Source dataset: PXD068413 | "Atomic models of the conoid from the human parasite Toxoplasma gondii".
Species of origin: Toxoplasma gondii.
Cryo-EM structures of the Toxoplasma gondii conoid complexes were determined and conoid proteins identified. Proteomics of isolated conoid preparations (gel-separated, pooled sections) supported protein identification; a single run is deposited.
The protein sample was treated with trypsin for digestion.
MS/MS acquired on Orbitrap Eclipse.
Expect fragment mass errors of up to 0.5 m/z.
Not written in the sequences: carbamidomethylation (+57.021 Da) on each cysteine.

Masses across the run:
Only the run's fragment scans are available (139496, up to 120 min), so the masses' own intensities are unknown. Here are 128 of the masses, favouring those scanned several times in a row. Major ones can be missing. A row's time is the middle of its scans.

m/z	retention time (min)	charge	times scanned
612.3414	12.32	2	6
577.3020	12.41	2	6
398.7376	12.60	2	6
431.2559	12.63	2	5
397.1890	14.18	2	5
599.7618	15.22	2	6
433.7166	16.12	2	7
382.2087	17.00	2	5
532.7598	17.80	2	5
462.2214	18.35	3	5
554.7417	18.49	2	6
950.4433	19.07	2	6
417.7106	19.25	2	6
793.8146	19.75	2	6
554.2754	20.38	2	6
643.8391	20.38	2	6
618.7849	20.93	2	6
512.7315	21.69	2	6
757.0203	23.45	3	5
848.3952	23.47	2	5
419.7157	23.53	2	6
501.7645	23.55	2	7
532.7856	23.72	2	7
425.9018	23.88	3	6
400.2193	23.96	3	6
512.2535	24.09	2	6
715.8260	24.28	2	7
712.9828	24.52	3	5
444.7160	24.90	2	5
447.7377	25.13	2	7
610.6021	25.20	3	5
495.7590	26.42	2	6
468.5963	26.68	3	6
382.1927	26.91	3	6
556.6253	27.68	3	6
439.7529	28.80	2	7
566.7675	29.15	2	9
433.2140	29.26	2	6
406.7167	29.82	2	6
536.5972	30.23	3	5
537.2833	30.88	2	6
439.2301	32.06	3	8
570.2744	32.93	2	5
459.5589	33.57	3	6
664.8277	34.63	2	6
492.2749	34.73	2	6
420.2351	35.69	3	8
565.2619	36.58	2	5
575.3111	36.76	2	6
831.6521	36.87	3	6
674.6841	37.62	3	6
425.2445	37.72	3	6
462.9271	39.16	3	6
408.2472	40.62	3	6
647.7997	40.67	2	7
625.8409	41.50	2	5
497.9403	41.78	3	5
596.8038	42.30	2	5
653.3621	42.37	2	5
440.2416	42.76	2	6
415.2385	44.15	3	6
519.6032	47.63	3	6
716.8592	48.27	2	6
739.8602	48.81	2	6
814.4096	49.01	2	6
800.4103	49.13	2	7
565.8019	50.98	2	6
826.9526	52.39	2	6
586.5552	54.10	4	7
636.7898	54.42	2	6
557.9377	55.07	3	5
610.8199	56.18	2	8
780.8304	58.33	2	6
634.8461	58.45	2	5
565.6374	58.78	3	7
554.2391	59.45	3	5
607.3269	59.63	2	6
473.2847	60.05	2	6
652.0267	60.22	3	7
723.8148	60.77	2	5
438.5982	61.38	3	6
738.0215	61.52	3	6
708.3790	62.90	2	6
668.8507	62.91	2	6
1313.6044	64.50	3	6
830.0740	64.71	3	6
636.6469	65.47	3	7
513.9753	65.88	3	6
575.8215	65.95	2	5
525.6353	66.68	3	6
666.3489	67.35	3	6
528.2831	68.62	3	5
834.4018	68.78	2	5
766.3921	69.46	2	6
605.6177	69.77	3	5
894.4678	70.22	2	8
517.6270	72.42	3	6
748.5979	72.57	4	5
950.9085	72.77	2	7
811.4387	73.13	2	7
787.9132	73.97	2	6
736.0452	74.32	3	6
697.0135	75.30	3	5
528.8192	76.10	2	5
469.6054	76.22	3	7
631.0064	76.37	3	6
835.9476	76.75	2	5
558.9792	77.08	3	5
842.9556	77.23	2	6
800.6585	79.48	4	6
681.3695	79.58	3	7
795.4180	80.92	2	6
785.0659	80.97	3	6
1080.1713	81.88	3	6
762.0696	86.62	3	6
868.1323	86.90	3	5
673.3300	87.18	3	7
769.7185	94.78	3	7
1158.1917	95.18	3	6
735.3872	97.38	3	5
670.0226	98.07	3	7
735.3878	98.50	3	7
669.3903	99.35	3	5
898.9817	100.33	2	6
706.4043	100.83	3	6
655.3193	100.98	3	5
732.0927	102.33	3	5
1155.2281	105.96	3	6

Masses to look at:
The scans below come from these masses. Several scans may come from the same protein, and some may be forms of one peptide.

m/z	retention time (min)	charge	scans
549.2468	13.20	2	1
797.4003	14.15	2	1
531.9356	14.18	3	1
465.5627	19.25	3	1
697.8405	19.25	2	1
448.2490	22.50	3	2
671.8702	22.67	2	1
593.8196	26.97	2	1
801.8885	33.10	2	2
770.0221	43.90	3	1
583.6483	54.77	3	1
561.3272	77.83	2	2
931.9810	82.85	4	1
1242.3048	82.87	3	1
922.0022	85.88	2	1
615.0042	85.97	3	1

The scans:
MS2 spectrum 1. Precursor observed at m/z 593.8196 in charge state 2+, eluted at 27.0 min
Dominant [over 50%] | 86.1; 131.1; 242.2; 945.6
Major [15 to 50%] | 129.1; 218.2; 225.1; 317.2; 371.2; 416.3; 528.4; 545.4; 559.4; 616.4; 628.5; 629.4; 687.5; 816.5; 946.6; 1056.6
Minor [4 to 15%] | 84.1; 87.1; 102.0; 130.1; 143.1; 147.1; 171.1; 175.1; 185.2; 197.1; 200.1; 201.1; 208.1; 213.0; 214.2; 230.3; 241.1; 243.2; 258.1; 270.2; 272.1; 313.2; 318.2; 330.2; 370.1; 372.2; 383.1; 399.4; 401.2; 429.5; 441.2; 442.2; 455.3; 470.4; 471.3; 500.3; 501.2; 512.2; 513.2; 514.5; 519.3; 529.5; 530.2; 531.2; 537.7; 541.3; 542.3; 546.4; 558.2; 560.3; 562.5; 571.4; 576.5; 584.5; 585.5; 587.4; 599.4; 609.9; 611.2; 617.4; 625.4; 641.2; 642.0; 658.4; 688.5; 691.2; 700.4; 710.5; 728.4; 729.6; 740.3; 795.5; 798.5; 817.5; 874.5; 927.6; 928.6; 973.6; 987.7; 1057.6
Peptide call: LQEEAAEVVAK
Match probability: 0.99
Annotation:
y1-H2O+: 129.1
y1+: 147.1
a2+: 214.2
y2+: 218.2
b2-NH3+: 225.1
b2+: 242.2
y3+: 317.2
b3+: 371.2
b3+ isotope: 372.2
y4-NH3+: 399.4
y4+: 416.3
b4+: 500.3
y10-H2O++ or y5-NH3+: 528.4
y5+: 545.4
y5+ isotope: 546.4
b5+: 571.4
y6-NH3+: 599.4
y6+: 616.4
y6+ isotope: 617.4
b6-NH3+: 625.4
y7+: 687.5
y7+ isotope: 688.5
y8-H2O+: 798.5
y8+: 816.5
y8+ isotope: 817.5
y9-H2O+: 927.6
y9+: 945.6
y9+ isotope: 946.6
y10-NH3+: 1056.6
y10-NH3+ isotope: 1057.6

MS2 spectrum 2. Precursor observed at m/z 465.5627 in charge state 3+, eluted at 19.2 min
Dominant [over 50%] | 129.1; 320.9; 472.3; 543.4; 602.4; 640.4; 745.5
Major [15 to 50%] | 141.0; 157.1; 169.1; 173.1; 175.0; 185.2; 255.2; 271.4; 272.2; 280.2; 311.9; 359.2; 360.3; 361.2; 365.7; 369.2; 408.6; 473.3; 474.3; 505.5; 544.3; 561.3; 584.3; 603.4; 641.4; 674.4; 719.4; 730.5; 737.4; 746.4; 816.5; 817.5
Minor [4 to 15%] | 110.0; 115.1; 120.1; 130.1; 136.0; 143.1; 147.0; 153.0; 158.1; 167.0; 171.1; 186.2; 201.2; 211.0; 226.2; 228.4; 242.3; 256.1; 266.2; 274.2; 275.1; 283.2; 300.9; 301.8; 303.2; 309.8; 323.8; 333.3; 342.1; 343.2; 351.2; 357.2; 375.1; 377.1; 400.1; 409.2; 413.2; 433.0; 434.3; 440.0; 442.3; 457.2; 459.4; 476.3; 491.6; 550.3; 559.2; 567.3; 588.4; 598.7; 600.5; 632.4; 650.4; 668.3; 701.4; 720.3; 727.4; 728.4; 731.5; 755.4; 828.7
Peptide call: KYDCTSPALSPR
Match probability: 0.99
Annotation:
imm Y: 136.0
y1-H2O+: 157.1
y1+: 175.0
y2+: 272.2
y6++: 320.9
y3-NH3+: 342.1
y3+: 359.2
y4+: 472.3
y5+: 543.4
y5+ isotope: 544.3
b4-NH3+: 550.3
b4+: 567.3
y6+: 640.4
y6+ isotope: 641.4
b5+: 668.3
y7+: 727.4
b6+: 755.4

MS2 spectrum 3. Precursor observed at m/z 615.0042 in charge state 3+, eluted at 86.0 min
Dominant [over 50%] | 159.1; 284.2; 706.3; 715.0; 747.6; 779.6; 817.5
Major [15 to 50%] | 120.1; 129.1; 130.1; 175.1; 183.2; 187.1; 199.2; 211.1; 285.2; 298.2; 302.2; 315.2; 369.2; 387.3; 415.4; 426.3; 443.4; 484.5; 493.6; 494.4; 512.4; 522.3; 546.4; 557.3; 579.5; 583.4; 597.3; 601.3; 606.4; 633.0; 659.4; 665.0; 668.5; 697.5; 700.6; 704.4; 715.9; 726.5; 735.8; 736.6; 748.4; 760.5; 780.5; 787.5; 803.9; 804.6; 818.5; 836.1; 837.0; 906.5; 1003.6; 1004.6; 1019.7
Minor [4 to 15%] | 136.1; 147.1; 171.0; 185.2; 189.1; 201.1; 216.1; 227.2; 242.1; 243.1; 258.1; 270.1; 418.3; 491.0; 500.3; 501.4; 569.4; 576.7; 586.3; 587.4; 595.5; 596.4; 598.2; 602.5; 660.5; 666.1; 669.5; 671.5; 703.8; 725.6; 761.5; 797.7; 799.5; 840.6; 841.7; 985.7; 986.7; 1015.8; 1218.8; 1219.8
Peptide call: TSLIPLSQWGTLQEAAK
Match probability: 0.99
Annotation:
y1-H2O+: 129.1
y1-NH3+: 130.1
y1+: 147.1
imm W: 159.1
b2+: 189.1
b3-H2O+: 284.2
b3+: 302.2
a4+: 387.3
b4+: 415.4
y4+: 418.3
b5+: 512.4
y5+: 546.4
y6+: 659.4
y6+ isotope: 660.5
y13++: 715.0
y7+: 760.5
y7+ isotope: 761.5
y8+: 817.5
y8+ isotope: 818.5
b8+: 840.6
y9+: 1003.6
y9+ isotope: 1004.6

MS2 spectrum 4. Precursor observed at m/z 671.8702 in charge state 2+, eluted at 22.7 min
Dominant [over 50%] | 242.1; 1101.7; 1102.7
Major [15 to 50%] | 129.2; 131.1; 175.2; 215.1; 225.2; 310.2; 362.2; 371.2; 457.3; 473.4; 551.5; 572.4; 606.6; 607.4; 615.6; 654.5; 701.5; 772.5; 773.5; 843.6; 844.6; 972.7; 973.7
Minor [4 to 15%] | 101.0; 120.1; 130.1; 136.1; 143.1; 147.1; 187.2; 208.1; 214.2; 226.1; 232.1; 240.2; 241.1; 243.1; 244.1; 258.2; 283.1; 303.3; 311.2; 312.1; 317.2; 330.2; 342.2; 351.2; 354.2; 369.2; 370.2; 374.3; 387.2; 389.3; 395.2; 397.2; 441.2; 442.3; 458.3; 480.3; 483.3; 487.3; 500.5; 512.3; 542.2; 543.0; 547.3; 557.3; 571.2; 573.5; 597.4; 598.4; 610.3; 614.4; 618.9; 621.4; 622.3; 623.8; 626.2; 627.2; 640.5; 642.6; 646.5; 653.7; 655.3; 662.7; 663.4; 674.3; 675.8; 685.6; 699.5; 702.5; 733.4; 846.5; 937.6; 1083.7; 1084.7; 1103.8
Compared with scan 1, this peptide measures about 156.10 Da heavier. Recurring here: scan 1's b2+, b3+ and b5+. Shifted by that mass: that scan's y1+ to 303.3 (y2+ here), y2+ to 374.3 (y3+ here), y3+ to 473.4 (y4+ here), y4+ to 572.4 (y5+ here), y5+ to 701.5 (y6+ here).
Peptide call: LQEEAAEVVAKR
Match probability: 0.99
Annotation:
y1+: 175.2
a2+: 214.2
b2-NH3+: 225.2
b2+: 242.1
y2+: 303.3
b3-NH3+: 354.2
b3+: 371.2
y3+: 374.3
y4+: 473.4
b4-NH3+: 483.3
y10++: 551.5
b5+: 571.2
y5+: 572.4
y5+ isotope: 573.5
y11++: 615.6
y6+: 701.5
y6+ isotope: 702.5
y7+: 772.5
y7+ isotope: 773.5
y8+: 843.6
y8+ isotope: 844.6
y9+: 972.7
y9+ isotope: 973.7
y10-H2O+: 1083.7
y10-NH3+: 1084.7
y10+: 1101.7
y10+ isotope: 1102.7

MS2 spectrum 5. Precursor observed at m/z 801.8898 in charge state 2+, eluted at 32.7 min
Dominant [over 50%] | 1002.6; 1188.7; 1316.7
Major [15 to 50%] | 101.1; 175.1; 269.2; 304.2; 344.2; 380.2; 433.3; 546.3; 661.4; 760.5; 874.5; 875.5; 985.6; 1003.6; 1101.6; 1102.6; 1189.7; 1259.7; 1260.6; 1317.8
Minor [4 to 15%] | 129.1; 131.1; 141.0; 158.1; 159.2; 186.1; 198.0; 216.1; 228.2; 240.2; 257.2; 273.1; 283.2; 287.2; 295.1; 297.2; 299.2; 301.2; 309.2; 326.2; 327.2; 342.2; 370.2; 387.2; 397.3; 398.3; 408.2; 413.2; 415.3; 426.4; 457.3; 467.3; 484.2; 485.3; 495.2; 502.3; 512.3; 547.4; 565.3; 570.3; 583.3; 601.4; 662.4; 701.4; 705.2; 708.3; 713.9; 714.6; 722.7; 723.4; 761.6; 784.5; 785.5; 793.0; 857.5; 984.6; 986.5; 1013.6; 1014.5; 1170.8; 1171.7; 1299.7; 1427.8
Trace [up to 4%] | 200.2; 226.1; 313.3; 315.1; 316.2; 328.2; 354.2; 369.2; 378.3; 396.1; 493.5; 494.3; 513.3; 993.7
Peptide call: ASQGASVQNVDLEER
Match probability: 0.99
Annotation:
a2+: 131.1
b2-H2O+: 141.0
y1-NH3+: 158.1
b2+: 159.2
y1+: 175.1
b3-H2O+: 269.2
b3+: 287.2
y2+: 304.2
b4-H2O+: 326.2
b4+: 344.2
a5+: 387.2
b5-H2O+: 397.3
b5-NH3+: 398.3
b5+: 415.3
y3+: 433.3
b6-H2O+: 484.2
b6+: 502.3
y4+: 546.3
y4+ isotope: 547.4
b7-H2O+: 583.3
b7+: 601.4
y5+: 661.4
y5+ isotope: 662.4
y13-H2O++: 713.9
y6+: 760.5
y6+ isotope: 761.6
p-H2O++: 793.0
y7-NH3+: 857.5
y7+: 874.5
y7+ isotope: 875.5
y8-H2O+: 984.6
y8-NH3+: 985.6
y8-NH3+ isotope: 986.5
y8+: 1002.6
y8+ isotope: 1003.6
y9+: 1101.6
y9+ isotope: 1102.6
y10-NH3+: 1171.7
y10+: 1188.7
y10+ isotope: 1189.7
y11+: 1259.7
y11+ isotope: 1260.6
y12+: 1316.7
y12+ isotope: 1317.8
y13-NH3+: 1427.8

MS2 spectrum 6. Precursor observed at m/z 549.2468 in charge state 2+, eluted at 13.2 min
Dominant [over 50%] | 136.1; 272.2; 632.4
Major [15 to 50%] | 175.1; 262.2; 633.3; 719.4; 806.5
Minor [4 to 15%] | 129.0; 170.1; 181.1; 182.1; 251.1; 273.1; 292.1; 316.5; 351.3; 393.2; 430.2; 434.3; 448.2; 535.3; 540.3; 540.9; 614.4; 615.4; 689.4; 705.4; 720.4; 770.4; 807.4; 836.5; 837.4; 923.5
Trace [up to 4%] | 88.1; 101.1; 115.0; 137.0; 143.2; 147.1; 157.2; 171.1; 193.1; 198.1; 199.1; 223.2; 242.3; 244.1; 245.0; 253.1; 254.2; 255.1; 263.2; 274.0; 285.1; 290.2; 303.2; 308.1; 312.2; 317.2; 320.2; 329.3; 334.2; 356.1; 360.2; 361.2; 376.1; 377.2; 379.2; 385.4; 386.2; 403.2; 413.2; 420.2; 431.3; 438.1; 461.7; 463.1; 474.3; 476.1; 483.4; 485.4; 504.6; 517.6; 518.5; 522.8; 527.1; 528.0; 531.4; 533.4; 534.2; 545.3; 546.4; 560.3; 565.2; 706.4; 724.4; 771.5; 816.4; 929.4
Peptide call: AGYSSPTGDSR
Match probability: 0.99
Annotation:
a2+: 101.1
b2+: 129.0
imm Y: 136.1
y1-H2O+: 157.2
y1+: 175.1
y2+: 262.2
b3+: 292.1
a4+ or y7-H2O++: 351.3
b4-H2O+: 361.2
y3+: 377.2
b4+: 379.2
y4+: 434.3
b5-H2O+: 448.2
p-H2O++: 540.3
b6-H2O+: 545.3
y6-H2O+: 614.4
y6+: 632.4
y6+ isotope: 633.3
y7+: 719.4
y7+ isotope: 720.4
y8+: 806.5
y8+ isotope: 807.4
b9+: 836.5
b9+ isotope: 837.4

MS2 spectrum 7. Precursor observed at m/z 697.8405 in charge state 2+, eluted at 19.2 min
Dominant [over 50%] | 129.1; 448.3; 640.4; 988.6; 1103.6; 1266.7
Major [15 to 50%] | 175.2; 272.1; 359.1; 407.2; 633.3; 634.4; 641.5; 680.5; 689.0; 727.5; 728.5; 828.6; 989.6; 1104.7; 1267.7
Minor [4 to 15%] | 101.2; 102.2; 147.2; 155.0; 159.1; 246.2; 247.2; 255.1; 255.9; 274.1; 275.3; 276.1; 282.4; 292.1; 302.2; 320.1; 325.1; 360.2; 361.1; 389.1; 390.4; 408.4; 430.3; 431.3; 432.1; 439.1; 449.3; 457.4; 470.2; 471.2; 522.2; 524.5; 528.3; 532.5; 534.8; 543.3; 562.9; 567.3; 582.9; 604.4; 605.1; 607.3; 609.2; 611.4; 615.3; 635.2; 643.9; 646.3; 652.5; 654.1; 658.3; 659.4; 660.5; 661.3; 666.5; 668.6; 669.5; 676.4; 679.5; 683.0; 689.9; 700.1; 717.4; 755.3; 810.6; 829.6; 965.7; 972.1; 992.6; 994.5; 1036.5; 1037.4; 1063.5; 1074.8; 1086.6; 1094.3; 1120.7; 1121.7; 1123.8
Same neutral mass as scan 2, at another charge and at about the same time. Shared peaks include that scan's b4+, b6+, y1+, y2+, y3+, y5+, y6+ and y7+.
Peptide call: KYDCTSPALSPR
Match probability: 0.99
Annotation:
a1+: 101.2
y1+: 175.2
y2-NH3+: 255.1
y2+: 272.1
b2-H2O+: 274.1
b2-NH3+: 275.3
y3+: 359.1
b3-H2O+: 389.1
b3+: 407.2
b3+ isotope: 408.4
y5+: 543.3
b4+: 567.3
y6+: 640.4
y6+ isotope: 641.5
p-H2O++: 689.0
y7+: 727.5
y7+ isotope: 728.5
b6+: 755.3
y8-H2O+: 810.6
y8+: 828.6
y8+ isotope: 829.6
y9+: 988.6
y9+ isotope: 989.6
b9+: 1036.5
b9+ isotope: 1037.4
y10-NH3+: 1086.6
y10+: 1103.6
y10+ isotope: 1104.7
y11+: 1266.7
y11+ isotope: 1267.7

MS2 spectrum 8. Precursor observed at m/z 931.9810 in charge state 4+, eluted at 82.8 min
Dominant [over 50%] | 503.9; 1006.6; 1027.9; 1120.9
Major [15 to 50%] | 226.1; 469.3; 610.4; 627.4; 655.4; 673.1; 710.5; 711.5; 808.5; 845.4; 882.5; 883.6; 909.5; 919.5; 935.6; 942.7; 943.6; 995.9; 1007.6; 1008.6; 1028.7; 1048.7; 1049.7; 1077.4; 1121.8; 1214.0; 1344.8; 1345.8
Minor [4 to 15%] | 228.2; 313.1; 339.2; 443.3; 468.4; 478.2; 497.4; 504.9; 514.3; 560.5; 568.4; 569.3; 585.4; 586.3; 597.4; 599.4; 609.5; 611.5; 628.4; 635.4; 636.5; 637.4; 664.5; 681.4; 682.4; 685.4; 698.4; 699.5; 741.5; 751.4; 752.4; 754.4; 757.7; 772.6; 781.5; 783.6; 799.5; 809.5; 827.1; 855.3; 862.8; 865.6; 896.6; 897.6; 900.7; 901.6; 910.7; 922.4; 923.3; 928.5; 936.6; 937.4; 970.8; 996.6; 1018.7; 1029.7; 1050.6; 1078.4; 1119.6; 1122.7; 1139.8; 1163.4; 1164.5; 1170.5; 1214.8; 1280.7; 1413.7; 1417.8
Peptide call: LNSQALATTPAGSSSVSVPSFHAGLPQLPTGSSVVM[+15.9949]GR
Match probability: 0.99
Annotation:
b2+: 228.2
b4+: 443.3
y4+: 478.2
b5-NH3+: 497.4
y10++: 503.9
b5+: 514.3
b6-H2O+: 609.5
b6-NH3+: 610.4
b6-NH3+ isotope: 611.5
b6+: 627.4
b6+ isotope: 628.4
y6+: 664.5
y13++: 673.1
b7-NH3+: 681.4
b7+: 698.4
y7+: 751.4
b8-H2O+: 781.5
b8+: 799.5
y8+: 808.5
y8+ isotope: 809.5
b9-H2O+: 882.5
b9-NH3+: 883.6
b9+: 900.7
y9+: 909.5
y9+ isotope: 910.7
b20++: 928.5
y29+++: 942.7
y10+: 1006.6
y10+ isotope: 1007.6
y20++: 1027.9
y21++: 1077.4
y11+: 1119.6
y22++: 1120.9
y23++: 1170.5
y24++: 1214.0
y13+: 1344.8
y13+ isotope: 1345.8
y29++: 1413.7

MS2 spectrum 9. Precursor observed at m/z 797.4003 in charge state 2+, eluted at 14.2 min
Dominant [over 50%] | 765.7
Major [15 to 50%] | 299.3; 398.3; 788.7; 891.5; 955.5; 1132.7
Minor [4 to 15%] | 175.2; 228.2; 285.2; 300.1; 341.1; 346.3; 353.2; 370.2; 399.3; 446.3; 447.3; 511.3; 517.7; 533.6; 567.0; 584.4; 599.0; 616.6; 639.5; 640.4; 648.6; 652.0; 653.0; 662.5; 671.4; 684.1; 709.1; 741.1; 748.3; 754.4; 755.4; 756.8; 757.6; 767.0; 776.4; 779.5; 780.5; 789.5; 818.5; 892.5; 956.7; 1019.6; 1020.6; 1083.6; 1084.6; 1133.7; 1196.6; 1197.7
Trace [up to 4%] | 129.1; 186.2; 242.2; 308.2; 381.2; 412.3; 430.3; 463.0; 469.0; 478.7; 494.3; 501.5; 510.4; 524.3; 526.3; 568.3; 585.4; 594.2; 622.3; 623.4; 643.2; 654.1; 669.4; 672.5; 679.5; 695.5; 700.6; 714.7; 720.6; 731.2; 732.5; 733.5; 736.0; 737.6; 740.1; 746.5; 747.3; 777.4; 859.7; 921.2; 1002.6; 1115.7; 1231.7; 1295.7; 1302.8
Peptide call: INAVLQHM[+15.9949]SHTGNR
Match probability: 0.99
Annotation:
y1+: 175.2
b2+: 228.2
b3+: 299.3
y3+: 346.3
a4+: 370.2
b4-NH3+: 381.2
b4+: 398.3
b4+ isotope: 399.3
y4-NH3+: 430.3
y4+: 447.3
b5-NH3+: 494.3
b5+: 511.3
y5+: 584.4
y5+ isotope: 585.4
b6+: 639.5
y11++: 648.6
y6+: 671.4
y6+ isotope: 672.5
y12++: 684.1
y13++: 741.1
b7+: 776.4
b7+ isotope: 777.4
p-H2O++: 788.7
y7+: 818.5
y8+: 955.5
y8+ isotope: 956.7
y9+: 1083.6
y9+ isotope: 1084.6
y10+: 1196.6
y10+ isotope: 1197.7
b11-NH3+: 1231.7
y11+: 1295.7

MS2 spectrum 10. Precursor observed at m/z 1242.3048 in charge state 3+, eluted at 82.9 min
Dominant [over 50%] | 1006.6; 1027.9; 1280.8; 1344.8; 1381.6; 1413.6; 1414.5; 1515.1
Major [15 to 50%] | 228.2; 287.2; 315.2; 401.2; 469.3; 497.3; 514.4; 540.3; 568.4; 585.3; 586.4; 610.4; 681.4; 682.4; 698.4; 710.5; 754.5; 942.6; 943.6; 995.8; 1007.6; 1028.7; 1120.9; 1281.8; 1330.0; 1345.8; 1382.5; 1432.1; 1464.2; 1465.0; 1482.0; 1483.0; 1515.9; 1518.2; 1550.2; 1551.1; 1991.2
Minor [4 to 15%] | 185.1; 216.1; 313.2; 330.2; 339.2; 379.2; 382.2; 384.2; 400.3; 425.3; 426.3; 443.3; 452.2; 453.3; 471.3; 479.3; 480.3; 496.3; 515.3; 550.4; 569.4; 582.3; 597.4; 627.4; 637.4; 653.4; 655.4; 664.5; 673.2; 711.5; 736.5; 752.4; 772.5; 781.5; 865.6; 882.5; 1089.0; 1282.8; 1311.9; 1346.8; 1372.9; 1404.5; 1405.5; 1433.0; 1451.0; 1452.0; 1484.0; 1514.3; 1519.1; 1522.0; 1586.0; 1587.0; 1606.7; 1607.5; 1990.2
The same neutral mass as scan 8, at another charge and at about the same time. Shared peaks include that scan's y6+, y10+, y13+, y13++, y20++, y22++, y29++ and y29+++.
Peptide call: LNSQALATTPAGSSSVSVPSFHAGLPQLPTGSSVVM[+15.9949]GR
Match probability: 0.90
Annotation:
b2+: 228.2
a3+: 287.2
b3+: 315.2
y3+: 379.2
b4-H2O+: 425.3
b4-NH3+: 426.3
b4+: 443.3
b5-H2O+: 496.3
b5-NH3+: 497.3
b5+: 514.4
b5+ isotope: 515.3
b6-NH3+: 610.4
b6+: 627.4
y19+++: 653.4
y6+: 664.5
y13++: 673.2
b7-NH3+: 681.4
b7+: 698.4
b8-H2O+: 781.5
b9-H2O+: 882.5
y29+++: 942.6
y10+: 1006.6
y10+ isotope: 1007.6
y20++: 1027.9
y22++: 1120.9
y13+: 1344.8
y13+ isotope: 1345.8
y29++: 1413.6
y30++: 1464.2
y31++: 1514.3
y15+: 1515.1
y15+ isotope: 1515.9
y32++: 1550.2
y16+: 1586.0
y16+ isotope: 1587.0
y33++: 1606.7

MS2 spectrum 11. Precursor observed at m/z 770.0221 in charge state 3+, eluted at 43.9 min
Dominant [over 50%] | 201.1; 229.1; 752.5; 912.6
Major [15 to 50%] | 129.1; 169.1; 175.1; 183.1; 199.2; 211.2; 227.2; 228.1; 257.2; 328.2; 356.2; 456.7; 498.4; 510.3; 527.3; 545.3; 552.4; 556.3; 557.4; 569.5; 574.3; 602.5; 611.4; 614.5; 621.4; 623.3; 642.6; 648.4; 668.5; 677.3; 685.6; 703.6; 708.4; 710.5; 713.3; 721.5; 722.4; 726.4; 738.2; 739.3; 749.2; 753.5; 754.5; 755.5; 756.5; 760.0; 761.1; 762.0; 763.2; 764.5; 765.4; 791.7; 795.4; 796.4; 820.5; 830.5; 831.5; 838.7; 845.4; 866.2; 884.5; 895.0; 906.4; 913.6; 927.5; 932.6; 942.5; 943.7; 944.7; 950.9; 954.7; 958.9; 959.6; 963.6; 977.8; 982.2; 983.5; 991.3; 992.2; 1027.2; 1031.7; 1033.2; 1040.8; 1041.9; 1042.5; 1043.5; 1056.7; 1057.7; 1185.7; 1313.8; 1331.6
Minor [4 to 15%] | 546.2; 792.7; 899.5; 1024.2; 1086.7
Peptide call: DIVSEQEHGGTQQM[+15.9949]ELATYR
Match probability: 0.99
Annotation:
y1+: 175.1
a2+: 201.1
b2+: 229.1
b3+: 328.2
b9++: 498.4
y4+: 510.3
y5+: 623.3
y6+: 752.5
y6+ isotope: 753.5
y13++: 754.5
y7+: 899.5
y17++: 991.3
y18++: 1040.8
y11+: 1313.8

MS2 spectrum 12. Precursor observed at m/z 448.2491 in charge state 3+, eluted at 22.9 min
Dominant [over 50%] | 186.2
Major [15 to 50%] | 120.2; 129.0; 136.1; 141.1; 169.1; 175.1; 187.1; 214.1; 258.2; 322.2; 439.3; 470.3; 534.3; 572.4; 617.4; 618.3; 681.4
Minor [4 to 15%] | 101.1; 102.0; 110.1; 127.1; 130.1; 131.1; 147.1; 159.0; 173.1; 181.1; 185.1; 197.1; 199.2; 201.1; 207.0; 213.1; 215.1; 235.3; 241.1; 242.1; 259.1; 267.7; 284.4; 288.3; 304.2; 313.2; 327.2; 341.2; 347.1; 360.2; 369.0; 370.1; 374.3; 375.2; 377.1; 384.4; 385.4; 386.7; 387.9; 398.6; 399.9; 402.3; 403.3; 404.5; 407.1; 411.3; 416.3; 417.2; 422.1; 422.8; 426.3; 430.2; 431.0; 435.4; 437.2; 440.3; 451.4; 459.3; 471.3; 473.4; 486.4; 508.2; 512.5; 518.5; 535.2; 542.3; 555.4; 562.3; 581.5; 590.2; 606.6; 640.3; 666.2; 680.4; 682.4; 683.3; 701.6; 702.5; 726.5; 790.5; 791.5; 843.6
Same neutral mass as scan 4, in a different charge state and at about the same time. Recurring here: that scan's b2+, y1+, y3+, y4+, y5+, y6+ and y8+.
Peptide call: LQEEAAEVVAKR
Match probability: 0.90
Annotation:
y1+: 175.1
b3++: 186.2
a2+: 214.1
b2+: 242.1
y7+++: 258.2
y3+: 374.3
y4+: 473.4
y5+: 572.4
y6+: 701.6
y8+: 843.6

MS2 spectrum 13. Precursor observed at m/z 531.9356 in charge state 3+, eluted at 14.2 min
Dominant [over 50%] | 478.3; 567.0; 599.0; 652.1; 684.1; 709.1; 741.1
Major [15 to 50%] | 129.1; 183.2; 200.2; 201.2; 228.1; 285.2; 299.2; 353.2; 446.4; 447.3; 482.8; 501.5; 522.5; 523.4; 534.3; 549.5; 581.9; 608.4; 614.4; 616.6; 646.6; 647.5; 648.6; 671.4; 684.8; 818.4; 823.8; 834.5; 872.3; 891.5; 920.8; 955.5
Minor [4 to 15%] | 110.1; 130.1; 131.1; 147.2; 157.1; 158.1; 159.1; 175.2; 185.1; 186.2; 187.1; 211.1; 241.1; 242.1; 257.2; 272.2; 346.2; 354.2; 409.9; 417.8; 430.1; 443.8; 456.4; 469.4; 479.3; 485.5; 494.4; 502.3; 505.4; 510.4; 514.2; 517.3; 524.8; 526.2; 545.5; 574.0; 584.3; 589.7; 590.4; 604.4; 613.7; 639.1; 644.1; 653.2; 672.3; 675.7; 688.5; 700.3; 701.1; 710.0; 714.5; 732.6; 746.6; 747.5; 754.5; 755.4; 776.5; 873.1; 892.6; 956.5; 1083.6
Same neutral mass as scan 9, in a different charge state and at about the same time. Recurring here: scan 9's y5+, y6+, y7+, y8+, y9+, y11++, y12++ and y13++.
Peptide call: INAVLQHM[+15.9949]SHTGNR
Match probability: 0.99
Annotation:
imm H: 110.1
y1+: 175.2
b2+: 228.1
b3+: 299.2
y3+: 346.2
y7++: 409.9
y8++: 478.3
b5-NH3+ or y13+++: 494.4
p-H2O+++: 526.2
y5+: 584.3
y10++: 599.0
y11++: 648.6
y6+: 671.4
y6+ isotope: 672.3
y12++: 684.1
y13++: 741.1
b7+: 776.5
y7+: 818.4
y8+: 955.5
y8+ isotope: 956.5
y9+: 1083.6

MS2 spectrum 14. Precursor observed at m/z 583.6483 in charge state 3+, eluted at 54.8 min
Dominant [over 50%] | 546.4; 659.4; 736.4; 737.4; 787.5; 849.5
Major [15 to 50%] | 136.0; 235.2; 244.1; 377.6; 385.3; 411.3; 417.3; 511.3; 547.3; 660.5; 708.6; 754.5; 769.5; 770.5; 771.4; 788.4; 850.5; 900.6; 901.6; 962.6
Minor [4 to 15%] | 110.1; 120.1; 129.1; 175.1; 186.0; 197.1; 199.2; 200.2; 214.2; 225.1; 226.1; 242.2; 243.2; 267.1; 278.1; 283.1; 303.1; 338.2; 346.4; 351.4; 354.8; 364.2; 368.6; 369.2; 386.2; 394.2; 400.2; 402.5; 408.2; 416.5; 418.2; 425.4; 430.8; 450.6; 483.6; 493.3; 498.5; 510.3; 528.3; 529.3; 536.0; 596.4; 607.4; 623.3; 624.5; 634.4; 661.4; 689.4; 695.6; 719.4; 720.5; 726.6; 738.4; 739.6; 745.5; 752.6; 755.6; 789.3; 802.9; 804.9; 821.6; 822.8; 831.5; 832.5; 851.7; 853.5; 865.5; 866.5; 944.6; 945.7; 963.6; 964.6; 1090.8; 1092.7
Peptide call: LIHENELLQIENQR
Match probability: 0.99
Annotation:
imm H: 110.1
y1+: 175.1
a2+: 199.2
b3-H2O+: 346.4
y3+: 417.3
y3+ isotope: 418.2
b7++: 425.4
b4+: 493.3
y4-H2O+: 528.3
y4-NH3+: 529.3
y4+: 546.4
y4+ isotope: 547.3
b5+: 607.4
y5+: 659.4
y5+ isotope: 660.5
b6-NH3+: 719.4
b6-NH3+ isotope: 720.5
b6+: 736.4
y6-H2O+: 769.5
y6-NH3+: 770.5
y6-NH3+ isotope: 771.4
y6+: 787.5
y6+ isotope: 788.4
b7-H2O+: 831.5
b7+: 849.5
b7+ isotope: 850.5
y7+: 900.6
b8-H2O+: 944.6
b8+: 962.6
b8+ isotope: 963.6
b9+: 1090.8

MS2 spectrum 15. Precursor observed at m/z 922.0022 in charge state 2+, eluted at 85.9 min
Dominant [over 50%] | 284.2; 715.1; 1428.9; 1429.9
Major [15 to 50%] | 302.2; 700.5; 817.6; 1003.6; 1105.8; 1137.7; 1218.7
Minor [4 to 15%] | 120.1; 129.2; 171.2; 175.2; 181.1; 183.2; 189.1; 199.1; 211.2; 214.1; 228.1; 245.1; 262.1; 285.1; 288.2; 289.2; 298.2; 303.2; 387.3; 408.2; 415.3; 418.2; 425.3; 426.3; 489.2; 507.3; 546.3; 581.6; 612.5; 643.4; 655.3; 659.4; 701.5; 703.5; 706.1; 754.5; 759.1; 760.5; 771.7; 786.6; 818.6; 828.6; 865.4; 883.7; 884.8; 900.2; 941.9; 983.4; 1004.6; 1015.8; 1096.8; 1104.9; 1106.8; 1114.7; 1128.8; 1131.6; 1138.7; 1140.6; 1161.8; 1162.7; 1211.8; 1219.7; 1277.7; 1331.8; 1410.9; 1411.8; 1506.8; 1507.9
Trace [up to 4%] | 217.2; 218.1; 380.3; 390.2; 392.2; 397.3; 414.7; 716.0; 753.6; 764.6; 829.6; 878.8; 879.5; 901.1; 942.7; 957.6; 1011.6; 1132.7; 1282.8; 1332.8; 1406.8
Same neutral mass as scan 3, at another charge and at about the same time. Shared peaks include scan 3's b4+, y4+, y5+, y6+, y7+, y8+, y9+ and y13++.
Peptide call: TSLIPLSQWGTLQEAAK
Match probability: 0.99
Annotation:
y1-H2O+: 129.2
b2-H2O+: 171.2
b2+: 189.1
b3-H2O+: 284.2
y3+: 289.2
b3+: 302.2
a4+: 387.3
b4-H2O+: 397.3
b4+: 415.3
y4+: 418.2
y5+: 546.3
y6+: 659.4
y13-H2O++: 706.1
y13++: 715.1
y7+: 760.5
y14++: 771.7
y8+: 817.6
y8+ isotope: 818.6
y9+: 1003.6
y9+ isotope: 1004.6
y10-NH3+: 1114.7
y10+: 1131.6
y10+ isotope: 1132.7
y11+: 1218.7
y11+ isotope: 1219.7
y12+: 1331.8
y12+ isotope: 1332.8
y13-H2O+: 1410.9
y13+: 1428.9
y13+ isotope: 1429.9

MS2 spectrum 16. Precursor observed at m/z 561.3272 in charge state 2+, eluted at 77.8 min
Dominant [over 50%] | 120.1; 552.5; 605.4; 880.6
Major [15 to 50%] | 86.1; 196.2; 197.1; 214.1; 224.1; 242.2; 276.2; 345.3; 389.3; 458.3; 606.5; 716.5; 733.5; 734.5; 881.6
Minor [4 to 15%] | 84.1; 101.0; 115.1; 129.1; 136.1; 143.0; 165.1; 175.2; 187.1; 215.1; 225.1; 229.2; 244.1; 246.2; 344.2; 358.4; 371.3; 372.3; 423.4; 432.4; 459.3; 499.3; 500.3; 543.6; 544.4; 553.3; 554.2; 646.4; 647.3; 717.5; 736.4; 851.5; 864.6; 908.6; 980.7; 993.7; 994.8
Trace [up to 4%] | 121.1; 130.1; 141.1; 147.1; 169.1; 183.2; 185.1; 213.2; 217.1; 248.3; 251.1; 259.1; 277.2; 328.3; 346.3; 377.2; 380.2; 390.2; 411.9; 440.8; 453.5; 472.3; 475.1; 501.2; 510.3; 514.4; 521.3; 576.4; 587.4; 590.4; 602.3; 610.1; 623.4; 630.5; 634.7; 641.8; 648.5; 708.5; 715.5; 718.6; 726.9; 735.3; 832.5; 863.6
Peptide call: QLFQFIVAR
Match probability: 0.99
Annotation:
imm L/I: 86.1
a1+: 101.0
imm F: 120.1
y1+: 175.2
a2+: 214.1
b2-H2O+: 224.1
b2+: 242.2
y2+: 246.2
y3+: 345.3
b3-H2O+: 371.3
b3-NH3+: 372.3
b3+: 389.3
b3+ isotope: 390.2
y4+: 458.3
y4+ isotope: 459.3
b4-H2O+: 499.3
b4-NH3+: 500.3
b4-NH3+ isotope: 501.2
p-H2O++: 552.5
p-NH3++: 553.3
y5+: 605.4
y5+ isotope: 606.5
b5-H2O+: 646.4
b5-NH3+: 647.3
b5-NH3+ isotope: 648.5
y6-NH3+: 716.5
y6-NH3+ isotope: 717.5
y6+: 733.5
y6+ isotope: 734.5
y7+: 880.6
y7+ isotope: 881.6

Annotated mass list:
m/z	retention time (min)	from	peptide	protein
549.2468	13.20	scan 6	AGYSSPTGDSR	Uncharacterized protein (A0A7J6K067)
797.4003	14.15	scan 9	INAVLQHM[+15.9949]SHTGNR	Uncharacterized protein (A0A7J6K067)
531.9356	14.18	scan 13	INAVLQHM[+15.9949]SHTGNR	Uncharacterized protein (A0A7J6K067)
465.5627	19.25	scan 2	KYDCTSPALSPR	Uncharacterized protein (A0A7J6K067)
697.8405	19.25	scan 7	KYDCTSPALSPR	Uncharacterized protein (A0A7J6K067)
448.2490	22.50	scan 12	LQEEAAEVVAKR	Uncharacterized protein (A0A7J6K067)
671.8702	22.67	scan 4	LQEEAAEVVAKR	Uncharacterized protein (A0A7J6K067)
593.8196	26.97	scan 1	LQEEAAEVVAK	Uncharacterized protein (A0A7J6K067)
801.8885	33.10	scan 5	ASQGASVQNVDLEER	Uncharacterized protein (A0A7J6K067)
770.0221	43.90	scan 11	DIVSEQEHGGTQQM[+15.9949]ELATYR	Uncharacterized protein (A0A7J6K067)
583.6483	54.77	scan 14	LIHENELLQIENQR	Uncharacterized protein (A0A7J6K067)
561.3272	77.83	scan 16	QLFQFIVAR	Uncharacterized protein (A0A7J6K067)
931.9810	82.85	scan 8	LNSQALATTPAGSSSVSVPSFHAGLPQLPTGSSVVM[+15.9949]GR	Uncharacterized protein (A0A7J6K067)
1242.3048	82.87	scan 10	LNSQALATTPAGSSSVSVPSFHAGLPQLPTGSSVVM[+15.9949]GR	Uncharacterized protein (A0A7J6K067)
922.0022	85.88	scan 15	TSLIPLSQWGTLQEAAK	Uncharacterized protein (A0A7J6K067)
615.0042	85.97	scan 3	TSLIPLSQWGTLQEAAK	Uncharacterized protein (A0A7J6K067)

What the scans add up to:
- Scans 1, 2, 3, 4, 5, 6, 7, 8, 9, 10, 11, 12, 13, 14, 15 and 16: 11 peptides of Uncharacterized protein (TGRH88_044230, A0A7J6K067). These scans cover residues 5604-5626, 5930-5941, 5957-5976, 5986-6002, 6028-6039, 6083-6120, 6124-6134, 6237-6251 and 6261-6274 of its 7031 residues.